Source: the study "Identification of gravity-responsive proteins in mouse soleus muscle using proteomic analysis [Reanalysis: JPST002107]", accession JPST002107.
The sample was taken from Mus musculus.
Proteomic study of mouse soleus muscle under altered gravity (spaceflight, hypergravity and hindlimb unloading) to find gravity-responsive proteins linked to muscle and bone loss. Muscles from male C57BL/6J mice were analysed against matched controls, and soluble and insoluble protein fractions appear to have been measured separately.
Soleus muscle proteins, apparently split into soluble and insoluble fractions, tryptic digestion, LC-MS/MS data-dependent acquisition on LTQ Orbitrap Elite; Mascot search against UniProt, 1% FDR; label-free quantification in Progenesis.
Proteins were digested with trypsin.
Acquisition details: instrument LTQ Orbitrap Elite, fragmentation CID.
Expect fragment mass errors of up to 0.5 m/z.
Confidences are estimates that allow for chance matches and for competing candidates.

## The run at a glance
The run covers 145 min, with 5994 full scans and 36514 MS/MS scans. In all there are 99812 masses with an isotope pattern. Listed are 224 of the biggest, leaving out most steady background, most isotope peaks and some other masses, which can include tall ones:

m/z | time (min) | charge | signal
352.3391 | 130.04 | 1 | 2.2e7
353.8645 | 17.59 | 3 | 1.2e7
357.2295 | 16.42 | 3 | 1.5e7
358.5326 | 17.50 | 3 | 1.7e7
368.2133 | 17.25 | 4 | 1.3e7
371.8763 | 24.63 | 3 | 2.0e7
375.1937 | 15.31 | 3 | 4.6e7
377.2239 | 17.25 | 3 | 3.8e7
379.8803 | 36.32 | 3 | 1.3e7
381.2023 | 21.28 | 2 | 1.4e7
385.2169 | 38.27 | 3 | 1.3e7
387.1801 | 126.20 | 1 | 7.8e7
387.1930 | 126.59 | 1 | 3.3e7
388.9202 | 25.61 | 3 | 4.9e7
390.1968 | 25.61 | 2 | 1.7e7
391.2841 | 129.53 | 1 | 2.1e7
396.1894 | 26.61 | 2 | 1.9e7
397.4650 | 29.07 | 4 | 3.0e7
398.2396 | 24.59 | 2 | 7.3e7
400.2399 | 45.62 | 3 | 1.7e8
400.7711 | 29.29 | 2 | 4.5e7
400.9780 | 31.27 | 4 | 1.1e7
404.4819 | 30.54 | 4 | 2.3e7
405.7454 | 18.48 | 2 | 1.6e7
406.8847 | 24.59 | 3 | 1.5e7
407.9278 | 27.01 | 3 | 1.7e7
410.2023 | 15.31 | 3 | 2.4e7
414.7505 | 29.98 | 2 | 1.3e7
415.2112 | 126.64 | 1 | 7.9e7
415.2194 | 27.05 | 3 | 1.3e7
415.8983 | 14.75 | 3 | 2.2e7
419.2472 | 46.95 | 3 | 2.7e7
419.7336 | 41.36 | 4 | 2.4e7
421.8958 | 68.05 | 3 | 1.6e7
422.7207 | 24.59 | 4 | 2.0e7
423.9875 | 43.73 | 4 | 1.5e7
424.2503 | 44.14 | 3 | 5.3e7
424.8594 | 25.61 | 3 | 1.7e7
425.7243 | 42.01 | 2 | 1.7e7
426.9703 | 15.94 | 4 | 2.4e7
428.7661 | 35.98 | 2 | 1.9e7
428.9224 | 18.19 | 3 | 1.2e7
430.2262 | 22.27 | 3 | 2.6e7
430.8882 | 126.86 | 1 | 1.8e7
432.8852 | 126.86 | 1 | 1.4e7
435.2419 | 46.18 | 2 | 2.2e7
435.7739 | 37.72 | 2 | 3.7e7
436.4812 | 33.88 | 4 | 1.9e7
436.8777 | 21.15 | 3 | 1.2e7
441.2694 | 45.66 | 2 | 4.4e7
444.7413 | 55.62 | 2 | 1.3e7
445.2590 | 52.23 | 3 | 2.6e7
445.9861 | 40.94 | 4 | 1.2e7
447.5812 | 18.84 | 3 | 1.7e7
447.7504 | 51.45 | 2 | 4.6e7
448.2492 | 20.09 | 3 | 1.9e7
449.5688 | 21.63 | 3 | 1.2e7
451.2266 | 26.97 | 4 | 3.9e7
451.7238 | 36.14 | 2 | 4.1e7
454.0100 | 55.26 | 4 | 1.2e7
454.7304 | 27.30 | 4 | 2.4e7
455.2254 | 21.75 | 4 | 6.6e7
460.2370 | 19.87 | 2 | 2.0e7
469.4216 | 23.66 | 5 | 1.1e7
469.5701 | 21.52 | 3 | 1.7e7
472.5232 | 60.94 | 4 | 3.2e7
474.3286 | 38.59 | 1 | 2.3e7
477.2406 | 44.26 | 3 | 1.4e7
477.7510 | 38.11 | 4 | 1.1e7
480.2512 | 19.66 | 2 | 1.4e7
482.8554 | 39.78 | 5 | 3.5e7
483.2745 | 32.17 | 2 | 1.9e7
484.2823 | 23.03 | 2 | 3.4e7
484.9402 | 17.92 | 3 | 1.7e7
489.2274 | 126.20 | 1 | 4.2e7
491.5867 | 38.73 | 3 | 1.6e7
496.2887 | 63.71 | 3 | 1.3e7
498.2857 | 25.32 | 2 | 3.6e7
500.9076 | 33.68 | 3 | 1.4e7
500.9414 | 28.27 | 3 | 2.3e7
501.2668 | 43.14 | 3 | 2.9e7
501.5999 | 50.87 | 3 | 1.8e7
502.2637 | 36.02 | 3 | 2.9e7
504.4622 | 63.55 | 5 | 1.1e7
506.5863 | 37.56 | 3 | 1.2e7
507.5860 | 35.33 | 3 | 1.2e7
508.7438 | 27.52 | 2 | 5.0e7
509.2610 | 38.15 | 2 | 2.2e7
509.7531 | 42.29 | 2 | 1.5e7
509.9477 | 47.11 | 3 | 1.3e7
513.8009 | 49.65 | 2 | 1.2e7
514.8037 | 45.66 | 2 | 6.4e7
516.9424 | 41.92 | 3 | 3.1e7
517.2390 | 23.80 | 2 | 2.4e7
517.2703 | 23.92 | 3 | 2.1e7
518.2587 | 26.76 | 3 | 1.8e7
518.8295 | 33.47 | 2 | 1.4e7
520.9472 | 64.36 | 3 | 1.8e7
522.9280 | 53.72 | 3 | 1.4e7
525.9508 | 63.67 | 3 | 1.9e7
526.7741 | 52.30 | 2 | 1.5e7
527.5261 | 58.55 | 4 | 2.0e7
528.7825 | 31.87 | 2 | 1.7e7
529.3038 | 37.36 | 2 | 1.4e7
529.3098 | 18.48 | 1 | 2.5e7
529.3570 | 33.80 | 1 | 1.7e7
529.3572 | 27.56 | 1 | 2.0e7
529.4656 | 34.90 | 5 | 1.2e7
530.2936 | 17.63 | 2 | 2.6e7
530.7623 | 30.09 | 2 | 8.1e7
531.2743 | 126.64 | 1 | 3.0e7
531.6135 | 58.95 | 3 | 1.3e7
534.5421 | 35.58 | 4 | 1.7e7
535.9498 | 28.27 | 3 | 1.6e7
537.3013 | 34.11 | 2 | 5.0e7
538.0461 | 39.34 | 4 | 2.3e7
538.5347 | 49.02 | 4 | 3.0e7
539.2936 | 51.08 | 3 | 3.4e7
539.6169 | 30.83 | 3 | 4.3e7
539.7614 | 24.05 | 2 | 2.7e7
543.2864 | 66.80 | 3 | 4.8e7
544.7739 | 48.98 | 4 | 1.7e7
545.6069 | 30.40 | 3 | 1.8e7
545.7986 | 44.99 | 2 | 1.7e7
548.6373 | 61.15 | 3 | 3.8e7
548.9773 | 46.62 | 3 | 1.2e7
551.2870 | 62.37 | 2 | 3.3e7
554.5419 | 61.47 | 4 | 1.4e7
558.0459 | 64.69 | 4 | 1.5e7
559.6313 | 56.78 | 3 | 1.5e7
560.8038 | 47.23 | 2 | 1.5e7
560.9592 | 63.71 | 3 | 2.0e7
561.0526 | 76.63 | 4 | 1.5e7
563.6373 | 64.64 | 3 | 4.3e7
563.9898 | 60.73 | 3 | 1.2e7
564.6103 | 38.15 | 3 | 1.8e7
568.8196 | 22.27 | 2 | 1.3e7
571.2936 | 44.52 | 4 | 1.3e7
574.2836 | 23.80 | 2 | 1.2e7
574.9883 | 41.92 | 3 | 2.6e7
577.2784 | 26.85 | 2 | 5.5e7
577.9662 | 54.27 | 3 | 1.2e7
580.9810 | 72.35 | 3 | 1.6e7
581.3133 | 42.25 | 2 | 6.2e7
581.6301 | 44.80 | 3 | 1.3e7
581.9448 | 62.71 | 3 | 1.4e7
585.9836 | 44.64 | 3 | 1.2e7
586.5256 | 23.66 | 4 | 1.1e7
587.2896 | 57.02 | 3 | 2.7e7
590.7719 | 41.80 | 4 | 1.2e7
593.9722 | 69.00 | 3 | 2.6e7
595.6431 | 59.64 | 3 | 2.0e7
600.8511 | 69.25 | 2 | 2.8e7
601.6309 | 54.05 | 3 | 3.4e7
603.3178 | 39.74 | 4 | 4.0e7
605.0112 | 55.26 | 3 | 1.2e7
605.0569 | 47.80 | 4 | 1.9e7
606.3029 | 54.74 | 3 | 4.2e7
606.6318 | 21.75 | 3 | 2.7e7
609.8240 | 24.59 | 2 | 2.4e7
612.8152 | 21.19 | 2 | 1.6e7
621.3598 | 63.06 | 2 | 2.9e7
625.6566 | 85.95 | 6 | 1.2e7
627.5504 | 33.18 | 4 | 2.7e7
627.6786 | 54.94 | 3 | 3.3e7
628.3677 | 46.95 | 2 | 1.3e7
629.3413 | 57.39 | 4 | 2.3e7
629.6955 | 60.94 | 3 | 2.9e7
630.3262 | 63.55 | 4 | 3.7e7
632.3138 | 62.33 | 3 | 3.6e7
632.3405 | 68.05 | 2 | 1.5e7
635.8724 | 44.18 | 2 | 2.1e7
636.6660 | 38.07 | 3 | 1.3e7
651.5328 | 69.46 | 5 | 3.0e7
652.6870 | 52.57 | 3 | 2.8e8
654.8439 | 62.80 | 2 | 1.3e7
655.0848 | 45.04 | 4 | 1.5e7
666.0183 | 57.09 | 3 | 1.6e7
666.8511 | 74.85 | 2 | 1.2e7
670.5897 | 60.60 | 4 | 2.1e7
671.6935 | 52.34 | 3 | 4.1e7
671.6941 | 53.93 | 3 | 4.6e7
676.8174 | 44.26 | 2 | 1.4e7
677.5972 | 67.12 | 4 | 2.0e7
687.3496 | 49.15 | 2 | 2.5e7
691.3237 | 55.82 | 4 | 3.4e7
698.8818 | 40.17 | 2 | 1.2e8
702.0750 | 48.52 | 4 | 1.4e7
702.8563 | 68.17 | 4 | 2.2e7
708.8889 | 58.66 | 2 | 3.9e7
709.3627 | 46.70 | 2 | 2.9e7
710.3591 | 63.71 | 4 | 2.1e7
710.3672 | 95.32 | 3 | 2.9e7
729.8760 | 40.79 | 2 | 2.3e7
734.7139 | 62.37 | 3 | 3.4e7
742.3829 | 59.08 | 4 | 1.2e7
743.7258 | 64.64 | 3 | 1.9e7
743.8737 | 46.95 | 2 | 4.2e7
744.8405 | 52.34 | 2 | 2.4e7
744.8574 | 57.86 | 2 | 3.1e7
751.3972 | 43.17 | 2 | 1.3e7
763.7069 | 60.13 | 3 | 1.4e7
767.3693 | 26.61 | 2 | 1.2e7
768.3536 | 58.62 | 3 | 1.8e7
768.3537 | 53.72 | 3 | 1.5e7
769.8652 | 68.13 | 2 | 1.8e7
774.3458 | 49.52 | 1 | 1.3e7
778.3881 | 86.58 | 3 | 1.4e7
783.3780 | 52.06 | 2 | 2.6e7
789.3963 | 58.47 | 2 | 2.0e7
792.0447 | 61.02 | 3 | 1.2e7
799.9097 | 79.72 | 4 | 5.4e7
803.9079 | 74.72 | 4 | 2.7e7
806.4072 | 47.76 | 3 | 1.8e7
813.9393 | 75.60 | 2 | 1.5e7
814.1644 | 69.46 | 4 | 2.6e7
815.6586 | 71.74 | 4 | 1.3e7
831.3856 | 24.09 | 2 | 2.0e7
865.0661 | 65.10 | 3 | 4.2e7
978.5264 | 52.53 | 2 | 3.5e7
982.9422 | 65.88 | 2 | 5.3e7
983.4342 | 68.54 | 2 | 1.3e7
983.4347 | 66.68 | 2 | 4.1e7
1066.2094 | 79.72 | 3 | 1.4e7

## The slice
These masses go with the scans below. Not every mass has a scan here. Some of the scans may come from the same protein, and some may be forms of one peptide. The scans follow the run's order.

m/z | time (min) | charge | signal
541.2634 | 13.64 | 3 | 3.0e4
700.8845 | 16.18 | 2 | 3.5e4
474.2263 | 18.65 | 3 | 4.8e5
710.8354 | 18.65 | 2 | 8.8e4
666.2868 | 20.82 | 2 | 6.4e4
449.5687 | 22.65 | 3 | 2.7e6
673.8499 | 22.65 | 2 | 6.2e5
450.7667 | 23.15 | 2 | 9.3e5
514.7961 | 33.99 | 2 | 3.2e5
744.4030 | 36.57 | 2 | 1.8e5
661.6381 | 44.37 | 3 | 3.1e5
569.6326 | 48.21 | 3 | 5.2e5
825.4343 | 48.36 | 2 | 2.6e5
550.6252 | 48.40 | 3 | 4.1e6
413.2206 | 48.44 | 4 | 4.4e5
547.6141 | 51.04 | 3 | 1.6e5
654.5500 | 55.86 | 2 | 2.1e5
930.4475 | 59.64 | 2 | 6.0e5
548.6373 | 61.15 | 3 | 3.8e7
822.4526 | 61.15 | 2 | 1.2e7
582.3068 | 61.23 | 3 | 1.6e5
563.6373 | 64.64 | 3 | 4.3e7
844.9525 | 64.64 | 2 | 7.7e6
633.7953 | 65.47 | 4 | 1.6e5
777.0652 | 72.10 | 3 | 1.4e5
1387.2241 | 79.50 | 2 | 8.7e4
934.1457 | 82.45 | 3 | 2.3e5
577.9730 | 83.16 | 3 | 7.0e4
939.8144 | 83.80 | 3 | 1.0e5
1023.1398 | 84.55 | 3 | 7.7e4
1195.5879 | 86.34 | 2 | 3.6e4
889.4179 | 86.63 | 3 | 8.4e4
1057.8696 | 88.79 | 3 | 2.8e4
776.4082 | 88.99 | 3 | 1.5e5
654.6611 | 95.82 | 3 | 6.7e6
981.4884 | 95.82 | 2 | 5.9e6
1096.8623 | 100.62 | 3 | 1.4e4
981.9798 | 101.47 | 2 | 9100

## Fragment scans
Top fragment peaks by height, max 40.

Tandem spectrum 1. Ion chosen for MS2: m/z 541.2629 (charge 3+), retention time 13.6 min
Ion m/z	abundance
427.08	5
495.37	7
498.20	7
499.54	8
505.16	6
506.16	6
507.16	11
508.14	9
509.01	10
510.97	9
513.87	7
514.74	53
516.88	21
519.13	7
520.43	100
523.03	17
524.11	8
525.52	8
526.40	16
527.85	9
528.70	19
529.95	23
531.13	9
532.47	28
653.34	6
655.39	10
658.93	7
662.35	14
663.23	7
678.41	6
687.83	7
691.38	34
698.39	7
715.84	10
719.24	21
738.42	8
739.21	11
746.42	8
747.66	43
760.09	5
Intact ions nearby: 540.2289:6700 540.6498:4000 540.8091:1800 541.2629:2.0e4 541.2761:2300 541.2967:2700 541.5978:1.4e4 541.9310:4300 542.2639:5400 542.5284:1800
Candidates, best first:
- K(cam)LAEKDEEM(ox)EQAK, 15%
- (cam)-KLAEKDEEM(ox)EQAK, 5%
- KLAEKDEEM(ox)E(cam)QAK, 5%
- another sequence or form, 75%
Too few site-determining ions to place the modification firmly.
From: Myosin-7 (Myh7, Q91Z83) (or a close relative), if the peptide is right
Matched peaks for the leading candidate: 498.20 is y8++, 662.35 is y11++, 738.42 is b12++

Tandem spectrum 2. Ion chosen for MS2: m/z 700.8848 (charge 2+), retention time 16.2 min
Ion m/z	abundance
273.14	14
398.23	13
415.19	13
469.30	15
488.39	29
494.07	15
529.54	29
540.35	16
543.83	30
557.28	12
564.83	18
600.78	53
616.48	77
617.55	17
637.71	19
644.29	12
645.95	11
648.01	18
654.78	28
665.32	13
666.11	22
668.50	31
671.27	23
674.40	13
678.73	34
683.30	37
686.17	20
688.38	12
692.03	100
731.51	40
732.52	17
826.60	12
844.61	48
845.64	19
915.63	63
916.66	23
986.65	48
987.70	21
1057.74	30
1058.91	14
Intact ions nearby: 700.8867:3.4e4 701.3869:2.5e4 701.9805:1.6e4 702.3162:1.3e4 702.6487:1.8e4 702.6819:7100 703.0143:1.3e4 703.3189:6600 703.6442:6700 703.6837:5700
Candidates, best first:
- SNAAAAALDKK(cam)QR, 60%
- SNAAAAALDK(cam)KQR, 10%
- another sequence or form, 30%
Too few site-determining ions to place the modification firmly.
From: Myosin-7 (Myh7, Q91Z83) (or a close relative), if the peptide is right
Matched peaks for the leading candidate: 273.14 is b3, 398.23 is b5-NH3, 415.19 is b5, 469.30 is b6-NH3, 488.39 is y3, 494.07 is y8++, 529.54 is y9++, 540.35 is b7-NH3, 557.28 is b7, 564.83 is y10++, 600.78 is y11++, 616.48 is y4, 617.55 is y4 isotope, 692.03 is precursor-H2O++, 731.51 is y5, 732.52 is y5 isotope, 826.60 is y6-H2O, 844.61 is y6, 845.64 is y6 isotope, 915.63 is y7, 916.66 is y7 isotope, 986.65 is y8, 987.70 is y8 isotope, 1057.74 is y9, 1058.91 is y9 isotope

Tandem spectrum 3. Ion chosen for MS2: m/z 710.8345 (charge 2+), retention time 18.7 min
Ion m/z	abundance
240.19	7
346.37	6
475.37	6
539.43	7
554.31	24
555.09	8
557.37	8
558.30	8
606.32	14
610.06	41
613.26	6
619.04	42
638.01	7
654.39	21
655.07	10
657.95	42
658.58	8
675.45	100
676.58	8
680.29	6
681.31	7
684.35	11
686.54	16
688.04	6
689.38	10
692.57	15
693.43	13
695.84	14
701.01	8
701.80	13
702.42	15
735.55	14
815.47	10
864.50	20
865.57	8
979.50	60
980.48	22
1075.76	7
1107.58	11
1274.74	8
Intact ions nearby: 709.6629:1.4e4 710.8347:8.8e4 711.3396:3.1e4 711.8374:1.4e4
Candidates, best first:
- LAEKDEEMEQAK, 99%
From: Myosin-7 (Myh7, Q91Z83) (or a close relative)
Matched peaks: 346.37 is y3, 475.37 is y4, 539.43 is b5-H2O, 554.31 is y9++, 557.37 is b5, 606.32 is y5, 610.06 is y10-H2O++, 619.04 is y10++, 638.01 is b11++, 654.39 is y11++, 686.54 is b6, 701.80 is precursor-H2O++, 735.55 is y6, 815.47 is b7, 864.50 is y7, 865.57 is y7 isotope, 979.50 is y8, 980.48 is y8 isotope, 1107.58 is y9, 1274.74 is b11

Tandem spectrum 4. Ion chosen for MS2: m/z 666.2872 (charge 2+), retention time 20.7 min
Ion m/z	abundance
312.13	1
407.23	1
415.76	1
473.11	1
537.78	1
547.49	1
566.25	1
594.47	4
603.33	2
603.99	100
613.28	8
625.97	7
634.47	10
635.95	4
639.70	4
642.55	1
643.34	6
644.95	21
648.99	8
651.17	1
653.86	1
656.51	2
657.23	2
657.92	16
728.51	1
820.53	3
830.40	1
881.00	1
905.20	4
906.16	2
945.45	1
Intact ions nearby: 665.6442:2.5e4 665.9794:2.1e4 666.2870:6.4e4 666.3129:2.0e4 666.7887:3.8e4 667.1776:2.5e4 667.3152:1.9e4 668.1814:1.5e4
Candidates, best first:
- (carb)-TLEDQM(ox)NEHR, 40%
- another sequence or form, 60%
From: Myosin-7 (Myh7, Q91Z83), if the peptide is right
Matched peaks: 594.47 is y9++, 613.28 is b5-NH3

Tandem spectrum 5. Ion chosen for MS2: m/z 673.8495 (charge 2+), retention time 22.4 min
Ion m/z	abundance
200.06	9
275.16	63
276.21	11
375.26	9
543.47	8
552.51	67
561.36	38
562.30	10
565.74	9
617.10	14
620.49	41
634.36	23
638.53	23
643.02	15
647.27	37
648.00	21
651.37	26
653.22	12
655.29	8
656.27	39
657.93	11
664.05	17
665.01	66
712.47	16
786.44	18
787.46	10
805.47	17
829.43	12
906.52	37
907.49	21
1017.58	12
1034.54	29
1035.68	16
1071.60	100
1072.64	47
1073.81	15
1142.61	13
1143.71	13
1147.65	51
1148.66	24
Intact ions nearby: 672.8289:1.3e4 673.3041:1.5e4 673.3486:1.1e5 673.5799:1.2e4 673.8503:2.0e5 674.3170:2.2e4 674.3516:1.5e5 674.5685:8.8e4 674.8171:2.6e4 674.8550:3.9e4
Candidates, best first:
- AKLQTEN(deam)GELSR, 99%
From: Myosin-7 (Myh7, Q91Z83)
Matched peaks: 200.06 is b2, 375.26 is y3, 543.47 is b10++ or y5-H2O, 561.36 is y5, 562.30 is y5 isotope, 638.53 is y11++, 665.01 is precursor-H2O++, 786.44 is b7, 805.47 is y7, 906.52 is y8, 907.49 is y8 isotope, 1017.58 is y9-NH3, 1034.54 is y9, 1035.68 is y9 isotope, 1147.65 is y10, 1148.66 is y10 isotope

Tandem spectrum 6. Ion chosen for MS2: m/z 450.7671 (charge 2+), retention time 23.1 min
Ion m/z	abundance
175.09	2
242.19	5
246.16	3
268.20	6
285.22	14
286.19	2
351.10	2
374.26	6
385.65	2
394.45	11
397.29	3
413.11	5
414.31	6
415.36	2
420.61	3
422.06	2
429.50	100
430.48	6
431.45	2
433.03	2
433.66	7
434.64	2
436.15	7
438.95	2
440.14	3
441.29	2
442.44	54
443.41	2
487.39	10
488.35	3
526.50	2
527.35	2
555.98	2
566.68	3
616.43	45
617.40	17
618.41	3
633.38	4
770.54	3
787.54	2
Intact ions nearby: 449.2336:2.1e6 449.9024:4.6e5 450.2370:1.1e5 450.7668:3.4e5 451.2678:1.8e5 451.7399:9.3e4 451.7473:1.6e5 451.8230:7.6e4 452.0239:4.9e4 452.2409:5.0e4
Candidates, best first: unassigned

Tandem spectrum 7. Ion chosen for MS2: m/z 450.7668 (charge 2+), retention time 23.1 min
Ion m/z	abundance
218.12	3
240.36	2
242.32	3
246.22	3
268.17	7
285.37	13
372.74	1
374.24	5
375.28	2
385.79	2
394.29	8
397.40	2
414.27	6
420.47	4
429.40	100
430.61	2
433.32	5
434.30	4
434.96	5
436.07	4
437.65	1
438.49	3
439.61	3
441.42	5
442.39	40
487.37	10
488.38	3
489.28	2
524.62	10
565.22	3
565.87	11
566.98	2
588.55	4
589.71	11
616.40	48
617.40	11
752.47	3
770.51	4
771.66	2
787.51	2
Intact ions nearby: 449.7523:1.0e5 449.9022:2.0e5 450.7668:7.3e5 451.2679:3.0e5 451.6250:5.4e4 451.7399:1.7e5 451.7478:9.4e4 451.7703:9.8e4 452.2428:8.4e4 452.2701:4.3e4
Candidates, best first:
- IK(carb)ELQAR, 80%
- (carb)-IKELQAR, 5%
- (carb)-LKELQAR, 5%
From: Myosin-7 (Myh7, Q91Z83) (or a close relative)
Matched peaks for the leading candidate: 246.22 is y2, 268.17 is b2-NH3, 285.37 is b2, 374.24 is y3, 394.29 is y6++, 397.40 is b3-NH3, 414.27 is b3, 487.37 is y4, 488.38 is y4 isotope, 616.40 is y5, 617.40 is y5 isotope, 770.51 is y6-NH3, 771.66 is y6-NH3 isotope, 787.51 is y6

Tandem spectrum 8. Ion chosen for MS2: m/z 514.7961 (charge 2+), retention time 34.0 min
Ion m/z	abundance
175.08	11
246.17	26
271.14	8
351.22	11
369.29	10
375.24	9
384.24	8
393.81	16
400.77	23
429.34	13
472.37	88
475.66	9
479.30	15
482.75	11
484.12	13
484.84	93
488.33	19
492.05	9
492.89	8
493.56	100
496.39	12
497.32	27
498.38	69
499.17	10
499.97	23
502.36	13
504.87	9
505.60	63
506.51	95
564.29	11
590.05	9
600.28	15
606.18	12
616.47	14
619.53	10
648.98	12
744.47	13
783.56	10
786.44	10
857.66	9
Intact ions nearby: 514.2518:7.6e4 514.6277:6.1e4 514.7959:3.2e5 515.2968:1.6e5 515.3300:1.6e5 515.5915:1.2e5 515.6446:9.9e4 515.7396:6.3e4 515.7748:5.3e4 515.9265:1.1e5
Candidates, best first:
- (carb)-QIQKLEAR, 45%
- (carb)-QLQKLEAR, 45%
- another sequence or form, 10%
The I/L forms fit the peaks equally well.
From: Myosin-7 (Myh7, Q91Z83) (or a close relative)
Matched peaks for the leading candidate: 175.08 is y1, 246.17 is y2, 375.24 is y3, 429.34 is y7++, 488.33 is y4, 505.60 is precursor-H2O++, 616.47 is y5, 744.47 is y6, 783.56 is b6, 857.66 is y7

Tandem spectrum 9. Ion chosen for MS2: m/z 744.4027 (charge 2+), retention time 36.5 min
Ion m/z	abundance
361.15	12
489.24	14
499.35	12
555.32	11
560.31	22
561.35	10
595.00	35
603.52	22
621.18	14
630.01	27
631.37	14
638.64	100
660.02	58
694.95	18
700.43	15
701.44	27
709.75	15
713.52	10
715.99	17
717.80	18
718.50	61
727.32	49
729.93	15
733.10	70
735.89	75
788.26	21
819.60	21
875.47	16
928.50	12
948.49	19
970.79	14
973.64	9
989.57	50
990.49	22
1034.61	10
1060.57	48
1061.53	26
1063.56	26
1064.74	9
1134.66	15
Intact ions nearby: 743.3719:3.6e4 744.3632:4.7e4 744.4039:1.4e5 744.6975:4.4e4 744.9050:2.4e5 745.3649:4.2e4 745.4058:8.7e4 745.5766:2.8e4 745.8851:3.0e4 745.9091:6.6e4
Candidates, best first:
- VLSKANSEVAQWR, 99%
From: Myosin-7 (Myh7, Q91Z83) (or a close relative)
Matched peaks: 361.15 is y2, 489.24 is y3, 499.35 is b5, 560.31 is y4, 561.35 is y4 isotope, 595.00 is y10++, 638.64 is y11++, 694.95 is y12++, 700.43 is b7, 735.89 is precursor-H2O++, 875.47 is y7, 928.50 is b9, 989.57 is y8, 990.49 is y8 isotope, 1060.57 is y9, 1061.53 is y9 isotope

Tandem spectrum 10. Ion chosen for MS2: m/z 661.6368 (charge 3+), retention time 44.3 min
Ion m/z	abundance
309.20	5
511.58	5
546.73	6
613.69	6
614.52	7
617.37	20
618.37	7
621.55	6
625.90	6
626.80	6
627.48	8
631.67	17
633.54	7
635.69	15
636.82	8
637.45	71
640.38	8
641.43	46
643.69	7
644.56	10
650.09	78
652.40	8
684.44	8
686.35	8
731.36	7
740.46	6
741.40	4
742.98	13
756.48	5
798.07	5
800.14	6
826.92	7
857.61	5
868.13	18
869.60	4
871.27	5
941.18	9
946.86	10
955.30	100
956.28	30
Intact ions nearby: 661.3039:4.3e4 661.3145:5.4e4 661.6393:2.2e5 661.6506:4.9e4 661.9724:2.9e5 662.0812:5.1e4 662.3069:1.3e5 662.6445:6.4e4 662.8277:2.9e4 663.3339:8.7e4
Candidates, best first:
- (cam)-SPFPVHVAEAC(cam)NPNAC(cam)R, 35%
- another sequence or form, 65%
From: Filamin-C (Flnc, Q8VHX6), if the peptide is right
Matched peaks: 309.20 is y5++, 617.37 is y5, 618.37 is y5 isotope, 631.67 is y11++, 731.36 is y6, 798.07 is y14++

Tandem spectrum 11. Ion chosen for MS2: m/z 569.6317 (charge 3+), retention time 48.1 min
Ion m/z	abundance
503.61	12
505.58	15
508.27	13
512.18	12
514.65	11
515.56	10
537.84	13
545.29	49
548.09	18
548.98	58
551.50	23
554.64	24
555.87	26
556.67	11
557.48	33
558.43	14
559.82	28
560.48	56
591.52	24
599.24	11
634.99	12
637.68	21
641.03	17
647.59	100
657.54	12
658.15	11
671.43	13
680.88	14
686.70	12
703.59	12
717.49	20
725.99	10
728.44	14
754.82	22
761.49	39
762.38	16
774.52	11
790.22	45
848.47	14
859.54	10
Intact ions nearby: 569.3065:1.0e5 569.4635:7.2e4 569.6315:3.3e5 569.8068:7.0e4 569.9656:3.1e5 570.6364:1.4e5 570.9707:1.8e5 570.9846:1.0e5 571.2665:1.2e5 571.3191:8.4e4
Candidates, best first:
- K(cam)AITDAAMMAEELKK, 30%
- (cam)-KAITDAAMMAEELKK, 10%
- KAITDAAM(cam)MAEELKK, 5%
- another sequence or form, 55%
Too few site-determining ions to place the modification firmly.
From: Myosin-7 (Myh7, Q91Z83) (or a close relative), if the peptide is right
Matched peaks for the leading candidate: 657.54 is b6, 717.49 is y6, 725.99 is y13++, 728.44 is b7, 761.49 is y14++, 848.47 is y7, 859.54 is b8

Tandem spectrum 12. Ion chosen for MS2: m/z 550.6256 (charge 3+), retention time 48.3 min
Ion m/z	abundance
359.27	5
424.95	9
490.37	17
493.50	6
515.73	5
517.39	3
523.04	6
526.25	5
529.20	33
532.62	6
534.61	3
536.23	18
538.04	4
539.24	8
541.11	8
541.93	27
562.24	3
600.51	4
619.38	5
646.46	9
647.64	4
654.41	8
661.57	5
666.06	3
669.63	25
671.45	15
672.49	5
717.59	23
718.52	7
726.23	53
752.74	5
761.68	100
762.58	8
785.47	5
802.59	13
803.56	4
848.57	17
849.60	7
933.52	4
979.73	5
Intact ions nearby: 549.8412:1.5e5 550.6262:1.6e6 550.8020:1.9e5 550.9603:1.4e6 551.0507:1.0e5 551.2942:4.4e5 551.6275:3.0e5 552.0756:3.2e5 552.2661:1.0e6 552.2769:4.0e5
Candidates, best first:
- KAITDAAMMAEELKK, 99%
From: Myosin-7 (Myh7, Q91Z83) (or a close relative)
Matched peaks: 424.95 is y7++, 490.37 is y8++, 517.39 is y4, 529.20 is b5, 600.51 is b6, 646.46 is y5, 647.64 is y5 isotope, 669.63 is y12++, 671.45 is b7, 672.49 is b7 isotope, 717.59 is y6, 718.52 is y6 isotope, 726.23 is y13++, 761.68 is y14++, 802.59 is b8, 803.56 is b8 isotope, 848.57 is y7, 849.60 is y7 isotope, 933.52 is b9, 979.73 is y8

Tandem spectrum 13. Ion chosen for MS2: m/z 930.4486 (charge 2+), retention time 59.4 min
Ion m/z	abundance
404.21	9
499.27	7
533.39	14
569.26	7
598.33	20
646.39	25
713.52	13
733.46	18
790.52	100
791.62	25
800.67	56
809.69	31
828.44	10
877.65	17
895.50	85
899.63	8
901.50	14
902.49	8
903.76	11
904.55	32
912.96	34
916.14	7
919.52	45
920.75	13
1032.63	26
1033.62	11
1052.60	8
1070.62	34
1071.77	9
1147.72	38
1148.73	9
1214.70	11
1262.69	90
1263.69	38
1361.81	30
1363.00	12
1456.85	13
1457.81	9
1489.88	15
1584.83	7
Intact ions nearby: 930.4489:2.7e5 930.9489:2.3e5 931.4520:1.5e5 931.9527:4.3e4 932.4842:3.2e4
Candidates, best first:
- LEQQVDDLEGSLEQEK, 99%
From: Myosin-7 (Myh7, Q91Z83) (or a close relative)
Matched peaks: 404.21 is y3, 499.27 is b4, 533.39 is y4, 598.33 is b5, 646.39 is y5, 713.52 is b6, 733.46 is y6, 790.52 is y7, 791.62 is y7 isotope, 809.69 is y14++, 828.44 is b7, 901.50 is y8-H2O, 919.52 is y8, 1032.63 is y9, 1033.62 is y9 isotope, 1052.60 is b9-H2O, 1070.62 is b9, 1071.77 is b9 isotope, 1147.72 is y10, 1148.73 is y10 isotope, 1214.70 is b11, 1262.69 is y11, 1263.69 is y11 isotope, 1361.81 is y12, 1363.00 is y12 isotope, 1456.85 is b13, 1457.81 is b13 isotope, 1489.88 is y13, 1584.83 is b14

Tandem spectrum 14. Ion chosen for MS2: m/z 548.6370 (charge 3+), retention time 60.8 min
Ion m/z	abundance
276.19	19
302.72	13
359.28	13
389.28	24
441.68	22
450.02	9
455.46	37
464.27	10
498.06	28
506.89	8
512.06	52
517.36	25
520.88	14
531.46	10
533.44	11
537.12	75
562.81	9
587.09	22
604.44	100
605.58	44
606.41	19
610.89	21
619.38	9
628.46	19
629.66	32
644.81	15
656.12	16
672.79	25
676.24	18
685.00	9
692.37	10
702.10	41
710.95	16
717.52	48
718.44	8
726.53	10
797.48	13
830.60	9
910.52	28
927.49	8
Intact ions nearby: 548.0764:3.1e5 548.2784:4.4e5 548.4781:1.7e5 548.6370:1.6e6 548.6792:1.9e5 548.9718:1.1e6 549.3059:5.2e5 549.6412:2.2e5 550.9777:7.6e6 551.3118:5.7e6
Candidates, best first:
- QLDEKEALISQLTR, 99%
From: Myosin-7 (Myh7, Q91Z83)
Matched peaks: 276.19 is y2, 302.72 is y5++, 359.28 is y6++, 389.28 is y3, 455.46 is b8-H2O++, 464.27 is b8++, 512.06 is b9-H2O++, 517.36 is y4, 520.88 is b9++, 604.44 is y5, 605.58 is y5 isotope, 619.38 is b11-H2O++, 628.46 is b11++, 685.00 is b12++, 702.10 is y12++, 717.52 is y6, 718.44 is y6 isotope, 830.60 is y7, 927.49 is b8

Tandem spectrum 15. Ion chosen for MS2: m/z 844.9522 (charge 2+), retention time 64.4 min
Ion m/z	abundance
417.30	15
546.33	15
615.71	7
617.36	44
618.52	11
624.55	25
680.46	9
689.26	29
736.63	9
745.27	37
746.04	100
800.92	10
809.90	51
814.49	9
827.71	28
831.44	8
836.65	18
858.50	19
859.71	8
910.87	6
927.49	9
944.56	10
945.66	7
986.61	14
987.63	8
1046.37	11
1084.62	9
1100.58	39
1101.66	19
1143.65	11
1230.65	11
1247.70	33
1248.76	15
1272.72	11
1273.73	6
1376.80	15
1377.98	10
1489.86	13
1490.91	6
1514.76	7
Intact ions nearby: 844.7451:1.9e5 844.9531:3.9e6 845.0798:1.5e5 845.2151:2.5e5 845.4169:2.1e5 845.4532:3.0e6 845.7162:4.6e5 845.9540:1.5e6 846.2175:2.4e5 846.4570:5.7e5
Candidates, best first:
- AQLEFNQIKAEIER, 99%
From: Myosin-7 (Myh7, Q91Z83) (or a close relative)
Matched peaks: 417.30 is y3, 546.33 is y4, 617.36 is y5, 618.52 is y5 isotope, 624.55 is y10++, 736.63 is y12-H2O++, 745.27 is y6 or y12++, 809.90 is y13++, 814.49 is b7-NH3, 831.44 is b7, 858.50 is y7, 927.49 is b8-NH3, 944.56 is b8, 945.66 is b8 isotope, 986.61 is y8, 987.63 is y8 isotope, 1100.58 is y9, 1101.66 is y9 isotope, 1143.65 is b10, 1230.65 is y10-NH3, 1247.70 is y10, 1248.76 is y10 isotope, 1272.72 is b11, 1273.73 is b11 isotope, 1376.80 is y11, 1377.98 is y11 isotope, 1489.86 is y12, 1490.91 is y12 isotope, 1514.76 is b13

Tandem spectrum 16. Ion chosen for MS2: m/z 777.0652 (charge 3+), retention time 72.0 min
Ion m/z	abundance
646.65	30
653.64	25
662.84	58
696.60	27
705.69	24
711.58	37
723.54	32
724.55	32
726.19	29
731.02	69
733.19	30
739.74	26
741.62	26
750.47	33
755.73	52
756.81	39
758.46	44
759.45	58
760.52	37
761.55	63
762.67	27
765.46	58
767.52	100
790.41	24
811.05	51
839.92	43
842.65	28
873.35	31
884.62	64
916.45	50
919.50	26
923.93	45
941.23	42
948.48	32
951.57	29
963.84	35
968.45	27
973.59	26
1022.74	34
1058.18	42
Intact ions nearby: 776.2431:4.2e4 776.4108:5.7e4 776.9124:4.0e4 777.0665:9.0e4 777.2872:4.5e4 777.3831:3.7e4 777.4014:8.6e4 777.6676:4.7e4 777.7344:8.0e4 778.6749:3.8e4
Candidates, best first:
- (carb)-AKVKLEQQVDDLEGSLEQEK, 20%
- AKVK(carb)LEQQVDDLEGSLEQEK, 5%
- AK(carb)VKLEQQVDDLEGSLEQEK, 5%
- another sequence or form, 70%
Too few site-determining ions to place the modification firmly.
From: Myosin-7 (Myh7, Q91Z83), if the peptide is right
Matched peaks for the leading candidate: 696.60 is y18+++, 705.69 is b12++, 733.19 is y6 or y19-H2O+++, 790.41 is y7, 842.65 is b15++, 919.50 is y8, 951.57 is b8-NH3, 963.84 is b17++, 968.45 is b8

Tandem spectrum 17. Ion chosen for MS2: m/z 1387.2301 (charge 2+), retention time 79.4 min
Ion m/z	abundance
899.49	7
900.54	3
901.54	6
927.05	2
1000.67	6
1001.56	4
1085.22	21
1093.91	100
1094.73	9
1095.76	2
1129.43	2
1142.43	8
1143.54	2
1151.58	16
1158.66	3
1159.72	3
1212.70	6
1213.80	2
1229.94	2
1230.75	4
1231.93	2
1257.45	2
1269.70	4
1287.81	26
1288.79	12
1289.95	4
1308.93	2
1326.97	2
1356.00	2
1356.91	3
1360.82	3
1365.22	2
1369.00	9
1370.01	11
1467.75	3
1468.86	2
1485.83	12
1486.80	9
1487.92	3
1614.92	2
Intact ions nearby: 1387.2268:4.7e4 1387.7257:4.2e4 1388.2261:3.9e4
Candidates, best first:
- LQTEN(deam)GELSRQLDEKEALISQLTR as its M+1 isotope, 90%
From: Myosin-7 (Myh7, Q91Z83)
Matched peaks: 901.54 is y8, 1000.67 is y17++, 1093.91 is y19++, 1129.43 is b10, 1151.58 is y20++, 1158.66 is y10, 1159.72 is y10 isotope, 1269.70 is y11-H2O, 1287.81 is y11, 1288.79 is y11 isotope, 1467.75 is b13-H2O, 1485.83 is b13, 1486.80 is b13 isotope, 1614.92 is b14

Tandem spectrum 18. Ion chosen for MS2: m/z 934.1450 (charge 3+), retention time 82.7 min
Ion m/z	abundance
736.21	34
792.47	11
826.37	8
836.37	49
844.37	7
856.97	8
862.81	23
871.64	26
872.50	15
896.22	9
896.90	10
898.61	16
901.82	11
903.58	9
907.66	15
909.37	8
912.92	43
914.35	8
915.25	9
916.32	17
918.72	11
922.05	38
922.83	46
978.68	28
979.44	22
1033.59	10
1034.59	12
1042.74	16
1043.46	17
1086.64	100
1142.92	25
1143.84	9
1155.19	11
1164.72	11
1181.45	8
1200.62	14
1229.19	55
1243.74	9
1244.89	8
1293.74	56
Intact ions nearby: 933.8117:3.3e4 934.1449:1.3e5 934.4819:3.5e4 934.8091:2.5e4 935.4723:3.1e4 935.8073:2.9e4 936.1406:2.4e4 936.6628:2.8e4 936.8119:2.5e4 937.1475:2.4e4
Candidates, best first:
- ITEGDLSQLTASIRAPSGN(deam)EEPC(cam)LLK, 60%
- ITEGDLSQ(deam)LTASIRAPSGNEEPC(cam)LLK, 20%
- another sequence or form, 20%
Too few site-determining ions to place the modification firmly.
From: Filamin-C (Flnc, Q8VHX6), if the peptide is right
Matched peaks for the leading candidate: 736.21 is y13++, 826.37 is b8-H2O, 836.37 is y15++, 844.37 is b8, 922.83 is y17++, 1043.46 is y9-NH3 or y19++, 1086.64 is y20++, 1200.62 is y22++, 1229.19 is y23++, 1293.74 is y24++

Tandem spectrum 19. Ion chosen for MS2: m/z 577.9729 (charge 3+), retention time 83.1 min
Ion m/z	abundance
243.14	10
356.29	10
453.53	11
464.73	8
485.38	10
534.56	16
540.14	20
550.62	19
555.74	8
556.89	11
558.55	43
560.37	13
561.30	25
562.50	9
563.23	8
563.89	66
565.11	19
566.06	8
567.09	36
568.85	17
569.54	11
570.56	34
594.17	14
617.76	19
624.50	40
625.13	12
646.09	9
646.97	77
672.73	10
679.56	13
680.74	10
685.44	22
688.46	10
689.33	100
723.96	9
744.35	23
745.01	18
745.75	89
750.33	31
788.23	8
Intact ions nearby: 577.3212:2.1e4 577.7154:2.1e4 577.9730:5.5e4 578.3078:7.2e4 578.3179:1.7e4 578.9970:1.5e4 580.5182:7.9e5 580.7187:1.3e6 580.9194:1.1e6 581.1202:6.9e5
Candidates, best first:
- (carb)-AQLEFNQIKAEIER, 80%
- another sequence or form, 20%
From: Myosin-7 (Myh7, Q91Z83) (or a close relative), if the peptide is right
Matched peaks: 356.29 is b3, 558.55 is b9++, 594.17 is b10++, 617.76 is y5, 624.50 is y10++, 689.33 is y11++, 745.75 is y6 or y12++

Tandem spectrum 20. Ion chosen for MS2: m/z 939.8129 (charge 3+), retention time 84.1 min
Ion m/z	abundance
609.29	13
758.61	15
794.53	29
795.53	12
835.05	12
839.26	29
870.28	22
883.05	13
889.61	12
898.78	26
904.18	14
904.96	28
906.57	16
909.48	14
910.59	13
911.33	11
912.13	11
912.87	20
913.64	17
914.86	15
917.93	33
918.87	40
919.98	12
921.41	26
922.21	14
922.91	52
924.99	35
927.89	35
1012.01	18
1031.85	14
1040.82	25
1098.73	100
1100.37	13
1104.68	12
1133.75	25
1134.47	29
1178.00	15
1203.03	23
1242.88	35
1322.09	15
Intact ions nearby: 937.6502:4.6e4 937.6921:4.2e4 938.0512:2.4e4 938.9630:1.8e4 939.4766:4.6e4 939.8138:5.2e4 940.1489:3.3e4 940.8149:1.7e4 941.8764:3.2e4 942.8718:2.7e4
Candidates, best first:
- VKPLLQVTRQEEEM(ox)QAKEEEMQK, 35%
- LMPLLRQEELESVEAGVQGGAFEGTR as its M+1 isotope, 25%
- another sequence or form, 40%
Matched peaks for the leading candidate: 883.05 is y14-H2O++, 921.41 is y7, 1134.47 is y18++

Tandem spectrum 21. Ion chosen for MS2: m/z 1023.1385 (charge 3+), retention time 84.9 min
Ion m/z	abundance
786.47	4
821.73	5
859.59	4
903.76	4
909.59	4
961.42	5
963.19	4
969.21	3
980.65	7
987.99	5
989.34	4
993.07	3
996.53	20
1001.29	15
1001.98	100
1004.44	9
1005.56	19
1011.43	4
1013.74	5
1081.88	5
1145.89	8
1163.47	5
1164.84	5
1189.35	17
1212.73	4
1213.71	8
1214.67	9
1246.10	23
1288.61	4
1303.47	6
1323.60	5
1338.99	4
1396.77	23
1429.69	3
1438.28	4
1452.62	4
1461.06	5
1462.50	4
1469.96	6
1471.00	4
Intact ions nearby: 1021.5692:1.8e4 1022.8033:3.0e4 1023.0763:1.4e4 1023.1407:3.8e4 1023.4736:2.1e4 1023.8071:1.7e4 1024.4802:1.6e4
Candidates, best first:
- KM(ox)DADLSQLQ(deam)TEVEEAVQEC(cam)RNAEEK, 30%
- KM(ox)DADLSQLQTEVEEAVQEC(cam)RN(deam)AEEK, 30%
- KM(ox)DADLSQ(deam)LQTEVEEAVQEC(cam)RNAEEK, 15%
- KM(ox)DADLSQLQTEVEEAVQ(deam)EC(cam)RNAEEK, 10%
- another sequence or form, 15%
Too few site-determining ions to place the modification firmly.
From: Myosin-7 (Myh7, Q91Z83)
Matched peaks for the leading candidate: 1145.89 is y19++, 1163.47 is y9, 1189.35 is y20++, 1246.10 is y21++, 1396.77 is y24++ or b24++

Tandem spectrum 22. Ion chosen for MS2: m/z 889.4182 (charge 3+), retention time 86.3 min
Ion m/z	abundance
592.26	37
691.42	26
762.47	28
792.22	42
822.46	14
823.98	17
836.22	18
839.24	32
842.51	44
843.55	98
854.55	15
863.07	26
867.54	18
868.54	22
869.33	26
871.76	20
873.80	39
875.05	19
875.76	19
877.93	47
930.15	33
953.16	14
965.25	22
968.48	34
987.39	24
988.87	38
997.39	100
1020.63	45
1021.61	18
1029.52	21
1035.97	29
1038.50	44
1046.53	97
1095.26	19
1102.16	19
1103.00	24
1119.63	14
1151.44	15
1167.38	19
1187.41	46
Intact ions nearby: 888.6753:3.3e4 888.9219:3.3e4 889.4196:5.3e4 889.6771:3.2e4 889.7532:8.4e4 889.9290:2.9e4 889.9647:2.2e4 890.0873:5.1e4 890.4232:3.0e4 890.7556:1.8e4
Candidates, best first:
- (carb)-KKM(ox)DADLSQLQTEVEEAVQEC(cam)R, 25%
- K(carb)KM(ox)DADLSQLQTEVEEAVQEC(cam)R, 10%
- another sequence or form, 65%
Too few site-determining ions to place the modification firmly.
From: Myosin-7 (Myh7, Q91Z83), if the peptide is right
Matched peaks for the leading candidate: 592.26 is y4, 691.42 is y5, 762.47 is y6, 823.98 is b14++, 953.16 is b16++, 988.87 is b17++, 1020.63 is y8, 1021.61 is y8 isotope, 1038.50 is b18++, 1119.63 is y9

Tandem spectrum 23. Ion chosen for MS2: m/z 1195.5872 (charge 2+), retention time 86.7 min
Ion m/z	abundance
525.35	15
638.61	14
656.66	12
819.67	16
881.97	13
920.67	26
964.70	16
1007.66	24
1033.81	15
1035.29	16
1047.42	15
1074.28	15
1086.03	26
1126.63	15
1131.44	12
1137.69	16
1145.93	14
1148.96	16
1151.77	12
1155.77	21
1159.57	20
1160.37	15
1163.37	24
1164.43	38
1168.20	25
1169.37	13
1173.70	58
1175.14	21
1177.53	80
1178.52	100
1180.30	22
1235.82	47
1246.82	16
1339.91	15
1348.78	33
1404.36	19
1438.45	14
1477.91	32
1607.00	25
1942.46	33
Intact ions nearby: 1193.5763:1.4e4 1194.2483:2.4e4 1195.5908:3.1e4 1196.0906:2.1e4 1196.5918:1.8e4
Candidates, best first:
- ENK(cam)NLQEEISDLTEQLGSTGK, 20%
- (cam)-ENKNLQEEISDLTEQLGSTGK, 15%
- another sequence or form, 65%
Too few site-determining ions to place the modification firmly.
From: Myosin-7 (Myh7, Q91Z83), if the peptide is right
Matched peaks for the leading candidate: 525.35 is b4-H2O, 638.61 is b5-H2O, 656.66 is b5, 819.67 is y8, 920.67 is y9, 1033.81 is y10, 1074.28 is y19++, 1131.44 is y20++, 1137.69 is b9-H2O, 1148.96 is y11, 1155.77 is b9, 1235.82 is y12, 1339.91 is b11-H2O, 1348.78 is y13, 1477.91 is y14, 1607.00 is y15

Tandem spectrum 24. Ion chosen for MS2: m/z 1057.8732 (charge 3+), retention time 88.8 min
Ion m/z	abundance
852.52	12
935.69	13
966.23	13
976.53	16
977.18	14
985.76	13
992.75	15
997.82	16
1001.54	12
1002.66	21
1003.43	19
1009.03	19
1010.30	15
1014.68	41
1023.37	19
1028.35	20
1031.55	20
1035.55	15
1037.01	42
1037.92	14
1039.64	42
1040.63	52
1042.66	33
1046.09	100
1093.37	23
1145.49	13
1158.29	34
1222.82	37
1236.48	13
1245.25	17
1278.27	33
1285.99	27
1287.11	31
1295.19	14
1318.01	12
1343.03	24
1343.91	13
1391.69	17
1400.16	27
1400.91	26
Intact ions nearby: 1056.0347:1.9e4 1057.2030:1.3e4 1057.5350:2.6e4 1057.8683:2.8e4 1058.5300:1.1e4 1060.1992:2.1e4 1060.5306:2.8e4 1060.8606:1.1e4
Candidates, best first:
- ENKNLQEEISDLTEQLGSTGKSIHELEK as its M+2 isotope, 60%
- ENKNLQEEISDLTEQ(deam)LGSTGKSIHELEK as its M+1 isotope, 20%
- another sequence or form, 20%
The extra dalton could be deamidation or an isotope peak.
From: Myosin-7 (Myh7, Q91Z83), if the peptide is right
Matched peaks for the leading candidate: 935.69 is y17++, 1014.68 is y27+++ or b18++, 1037.01 is y19++, 1040.63 is y9, 1093.37 is y20++, 1158.29 is b21++, 1343.03 is y24++, 1400.16 is y25++

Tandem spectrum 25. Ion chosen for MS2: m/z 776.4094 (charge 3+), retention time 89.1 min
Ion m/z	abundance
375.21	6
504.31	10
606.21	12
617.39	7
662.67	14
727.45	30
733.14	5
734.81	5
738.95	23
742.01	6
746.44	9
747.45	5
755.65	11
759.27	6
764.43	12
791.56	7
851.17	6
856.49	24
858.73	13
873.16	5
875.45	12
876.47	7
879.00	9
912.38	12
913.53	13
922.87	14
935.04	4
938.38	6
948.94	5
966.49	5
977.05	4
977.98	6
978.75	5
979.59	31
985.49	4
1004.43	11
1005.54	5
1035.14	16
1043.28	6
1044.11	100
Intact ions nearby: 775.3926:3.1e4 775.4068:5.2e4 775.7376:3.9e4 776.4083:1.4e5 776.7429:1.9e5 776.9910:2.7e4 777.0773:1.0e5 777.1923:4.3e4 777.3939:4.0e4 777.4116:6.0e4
Candidates, best first:
- IKELQARIEELEEEIEAER, 50%
- LKELQARIEELEEELEAER, 50%
The I/L forms fit the peaks equally well.
From: Myosin-7 (Myh7, Q91Z83) (or a close relative)
Matched peaks for the leading candidate: 375.21 is y3, 504.31 is y4, 606.21 is b10++, 617.39 is y5, 662.67 is b11++, 738.95 is y18+++, 746.44 is y6, 747.45 is y6 isotope, 791.56 is b13++, 858.73 is y14++, 875.45 is y7, 876.47 is y7 isotope, 912.38 is b15++, 913.53 is y15-H2O++, 922.87 is y15++, 977.05 is b16++, 1004.43 is y8, 1005.54 is y8 isotope

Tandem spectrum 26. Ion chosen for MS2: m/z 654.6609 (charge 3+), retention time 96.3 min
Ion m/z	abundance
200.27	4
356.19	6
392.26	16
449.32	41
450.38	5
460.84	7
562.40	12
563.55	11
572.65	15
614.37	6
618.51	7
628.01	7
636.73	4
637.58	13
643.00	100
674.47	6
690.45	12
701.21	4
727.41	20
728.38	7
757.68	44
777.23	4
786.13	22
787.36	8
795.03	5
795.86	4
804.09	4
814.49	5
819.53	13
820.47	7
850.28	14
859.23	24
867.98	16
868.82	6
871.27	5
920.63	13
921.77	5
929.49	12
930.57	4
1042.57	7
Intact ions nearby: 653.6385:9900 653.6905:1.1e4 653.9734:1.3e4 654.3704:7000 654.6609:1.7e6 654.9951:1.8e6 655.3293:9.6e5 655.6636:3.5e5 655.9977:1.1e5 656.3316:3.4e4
Candidates, best first:
- NLQEEISDLTEQLGSTGK, 99%
From: Myosin-7 (Myh7, Q91Z83)
Matched peaks: 200.27 is a2, 356.19 is b3, 392.26 is y4, 449.32 is y5, 450.38 is y5 isotope, 460.84 is y9++, 562.40 is y6, 572.65 is b10++, 614.37 is b5, 618.51 is y12++, 628.01 is b11-H2O++, 690.45 is y7, 727.41 is b6, 728.38 is b6 isotope, 757.68 is b13++, 786.13 is b14++, 795.03 is y15-H2O++, 804.09 is y15++, 814.49 is b7, 819.53 is y8, 859.23 is y16-H2O++, 867.98 is y16++, 920.63 is y9, 921.77 is y9 isotope, 929.49 is b8, 930.57 is b8 isotope, 1042.57 is b9

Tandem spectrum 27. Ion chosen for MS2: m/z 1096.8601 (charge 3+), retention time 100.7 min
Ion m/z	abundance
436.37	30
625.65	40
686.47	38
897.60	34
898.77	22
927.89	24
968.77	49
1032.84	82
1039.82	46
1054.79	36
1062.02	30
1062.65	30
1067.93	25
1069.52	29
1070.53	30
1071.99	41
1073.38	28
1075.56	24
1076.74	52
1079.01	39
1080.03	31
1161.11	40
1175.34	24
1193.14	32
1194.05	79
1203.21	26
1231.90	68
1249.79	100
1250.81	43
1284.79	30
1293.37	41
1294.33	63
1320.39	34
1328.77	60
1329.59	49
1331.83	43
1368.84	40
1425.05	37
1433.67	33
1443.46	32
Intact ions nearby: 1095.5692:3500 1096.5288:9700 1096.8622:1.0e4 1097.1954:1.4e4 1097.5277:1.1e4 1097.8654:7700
Candidates, best first:
- GSLFQVASLQDC(cam)FLQQSEPLAATSTGDFNR as its M+1 isotope, 55%
- GSLFQVASLQDC(cam)FLQ(deam)QSEPLAATSTGDFNR, 10%
- GSLFQVASLQDC(cam)FLQQ(deam)SEPLAATSTGDFNR, 10%
- GSLFQ(deam)VASLQDC(cam)FLQQSEPLAATSTGDFNR, 5%
- another sequence or form, 20%
From: Thrombospondin-4 (Thbs4, Q9Z1T2)
Matched peaks for the leading candidate: 436.37 is y3, 625.65 is y12++, 897.60 is y8, 898.77 is y8 isotope, 968.77 is y9, 1039.82 is y10, 1062.65 is y19-H2O++, 1071.99 is y19++, 1193.14 is y21++, 1249.79 is y12, 1250.81 is y12 isotope, 1293.37 is y23++, 1328.77 is y24++, 1331.83 is b25-H2O++

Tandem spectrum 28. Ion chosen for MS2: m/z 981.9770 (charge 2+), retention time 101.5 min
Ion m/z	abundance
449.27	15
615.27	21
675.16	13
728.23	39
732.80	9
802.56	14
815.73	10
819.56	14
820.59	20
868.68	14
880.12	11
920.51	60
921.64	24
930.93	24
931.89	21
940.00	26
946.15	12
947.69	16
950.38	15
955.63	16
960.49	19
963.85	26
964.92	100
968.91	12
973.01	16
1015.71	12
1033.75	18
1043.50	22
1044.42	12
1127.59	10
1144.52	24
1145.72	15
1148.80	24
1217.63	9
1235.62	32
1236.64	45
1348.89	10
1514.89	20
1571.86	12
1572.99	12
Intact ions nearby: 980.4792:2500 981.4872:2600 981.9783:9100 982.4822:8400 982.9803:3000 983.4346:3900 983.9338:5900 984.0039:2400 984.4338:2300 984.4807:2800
Against scan 26, this peptide measures about 0.98 Da heavier. The peaks in common include scan 26's y5, y8 and y9.
Candidates, best first:
- NLQ(deam)EEISDLTEQLGSTGK, 50%
- N(deam)LQEEISDLTEQLGSTGK, 40%
Too few site-determining ions to place the modification firmly.
From: Myosin-7 (Myh7, Q91Z83)
Matched peaks for the leading candidate: 449.27 is y5, 615.27 is b5, 675.16 is y13++, 728.23 is b6, 819.56 is y8, 868.68 is y16++, 920.51 is y9, 921.64 is y9 isotope, 973.01 is precursor-H2O++, 1043.50 is b9, 1044.42 is b9 isotope, 1127.59 is b10-NH3, 1144.52 is b10, 1217.63 is y12-H2O, 1235.62 is y12, 1514.89 is b13, 1571.86 is b14, 1572.99 is b14 isotope

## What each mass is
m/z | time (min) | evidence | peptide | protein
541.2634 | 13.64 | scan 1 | K(cam)LAEKDEEM(ox)EQAK (only a guess) | Myh7 (or a close relative), if the peptide is right
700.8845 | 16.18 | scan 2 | SNAAAAALDKK(cam)QR (uncertain) | Myh7 (or a close relative), if the peptide is right
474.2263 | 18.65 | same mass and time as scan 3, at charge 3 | LAEKDEEMEQAK | Myh7 (or a close relative)
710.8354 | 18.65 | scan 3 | LAEKDEEMEQAK | Myh7 (or a close relative)
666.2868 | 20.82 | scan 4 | (carb)-TLEDQM(ox)NEHR (only a guess) | Myh7, if the peptide is right
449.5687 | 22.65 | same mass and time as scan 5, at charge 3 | AKLQTEN(deam)GELSR | Myh7
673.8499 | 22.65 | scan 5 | AKLQTEN(deam)GELSR | Myh7
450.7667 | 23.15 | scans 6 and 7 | IK(carb)ELQAR (site uncertain) | Myh7 (or a close relative)
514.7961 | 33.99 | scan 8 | (carb)-QIQKLEAR (I or L uncertain) | Myh7 (or a close relative)
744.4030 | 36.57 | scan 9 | VLSKANSEVAQWR | Myh7 (or a close relative)
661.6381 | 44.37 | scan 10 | (cam)-SPFPVHVAEAC(cam)NPNAC(cam)R (only a guess) | Flnc, if the peptide is right
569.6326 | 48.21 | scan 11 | K(cam)AITDAAMMAEELKK (only a guess) | Myh7 (or a close relative), if the peptide is right
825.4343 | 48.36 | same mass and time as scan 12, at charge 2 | KAITDAAMMAEELKK | Myh7 (or a close relative)
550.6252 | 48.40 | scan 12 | KAITDAAMMAEELKK | Myh7 (or a close relative)
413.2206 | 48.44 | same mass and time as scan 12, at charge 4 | KAITDAAMMAEELKK | Myh7 (or a close relative)
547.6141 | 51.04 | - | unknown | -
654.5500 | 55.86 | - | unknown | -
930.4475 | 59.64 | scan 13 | LEQQVDDLEGSLEQEK | Myh7 (or a close relative)
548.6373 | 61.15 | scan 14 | QLDEKEALISQLTR | Myh7
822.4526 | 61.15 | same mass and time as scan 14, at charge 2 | QLDEKEALISQLTR | Myh7
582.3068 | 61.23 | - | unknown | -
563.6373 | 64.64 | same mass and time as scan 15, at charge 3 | AQLEFNQIKAEIER | Myh7 (or a close relative)
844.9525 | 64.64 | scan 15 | AQLEFNQIKAEIER | Myh7 (or a close relative)
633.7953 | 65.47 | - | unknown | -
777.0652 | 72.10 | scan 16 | (carb)-AKVKLEQQVDDLEGSLEQEK (only a guess) | Myh7, if the peptide is right
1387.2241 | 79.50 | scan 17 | LQTEN(deam)GELSRQLDEKEALISQLTR as its M+1 isotope | Myh7
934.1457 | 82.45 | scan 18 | ITEGDLSQLTASIRAPSGN(deam)EEPC(cam)LLK (uncertain) | Flnc, if the peptide is right
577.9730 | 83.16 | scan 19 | (carb)-AQLEFNQIKAEIER (uncertain) | Myh7 (or a close relative), if the peptide is right
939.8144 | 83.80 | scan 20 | VKPLLQVTRQEEEM(ox)QAKEEEMQK (only a guess) | -
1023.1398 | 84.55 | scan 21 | KM(ox)DADLSQLQ(deam)TEVEEAVQEC(cam)RNAEEK (site uncertain) | Myh7
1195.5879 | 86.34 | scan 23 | ENK(cam)NLQEEISDLTEQLGSTGK (only a guess) | Myh7, if the peptide is right
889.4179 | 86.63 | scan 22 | (carb)-KKM(ox)DADLSQLQTEVEEAVQEC(cam)R (only a guess) | Myh7, if the peptide is right
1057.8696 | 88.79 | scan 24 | ENKNLQEEISDLTEQLGSTGKSIHELEK as its M+2 isotope (uncertain) | Myh7, if the peptide is right
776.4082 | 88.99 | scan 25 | IKELQARIEELEEEIEAER (I or L uncertain) | Myh7 (or a close relative)
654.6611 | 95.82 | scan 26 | NLQEEISDLTEQLGSTGK | Myh7
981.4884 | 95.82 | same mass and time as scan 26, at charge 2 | NLQEEISDLTEQLGSTGK | Myh7
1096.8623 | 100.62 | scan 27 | GSLFQVASLQDC(cam)FLQQSEPLAATSTGDFNR as its M+1 isotope (modification uncertain) | Thbs4
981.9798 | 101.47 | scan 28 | NLQ(deam)EEISDLTEQLGSTGK (site uncertain) | Myh7

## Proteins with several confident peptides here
- Scans 3, 5, 7, 8, 9, 12, 13, 14, 15, 17, 21, 25, 26 and 28: 13 peptides of Myosin-7 (Myh7, Q91Z83). These scans cover residues 1027-1042, 1108-1126, 1278-1303, 1360-1372, 1504-1521, 1561-1574, 1576-1587, 1729-1754, 1757-1771 and 1811-1818 of its 1935 residues. 8 of the peptides could also come from a close relative. Scans 1, 2, 4, 11, 16, 19, 22, 23 and 24 may belong here too.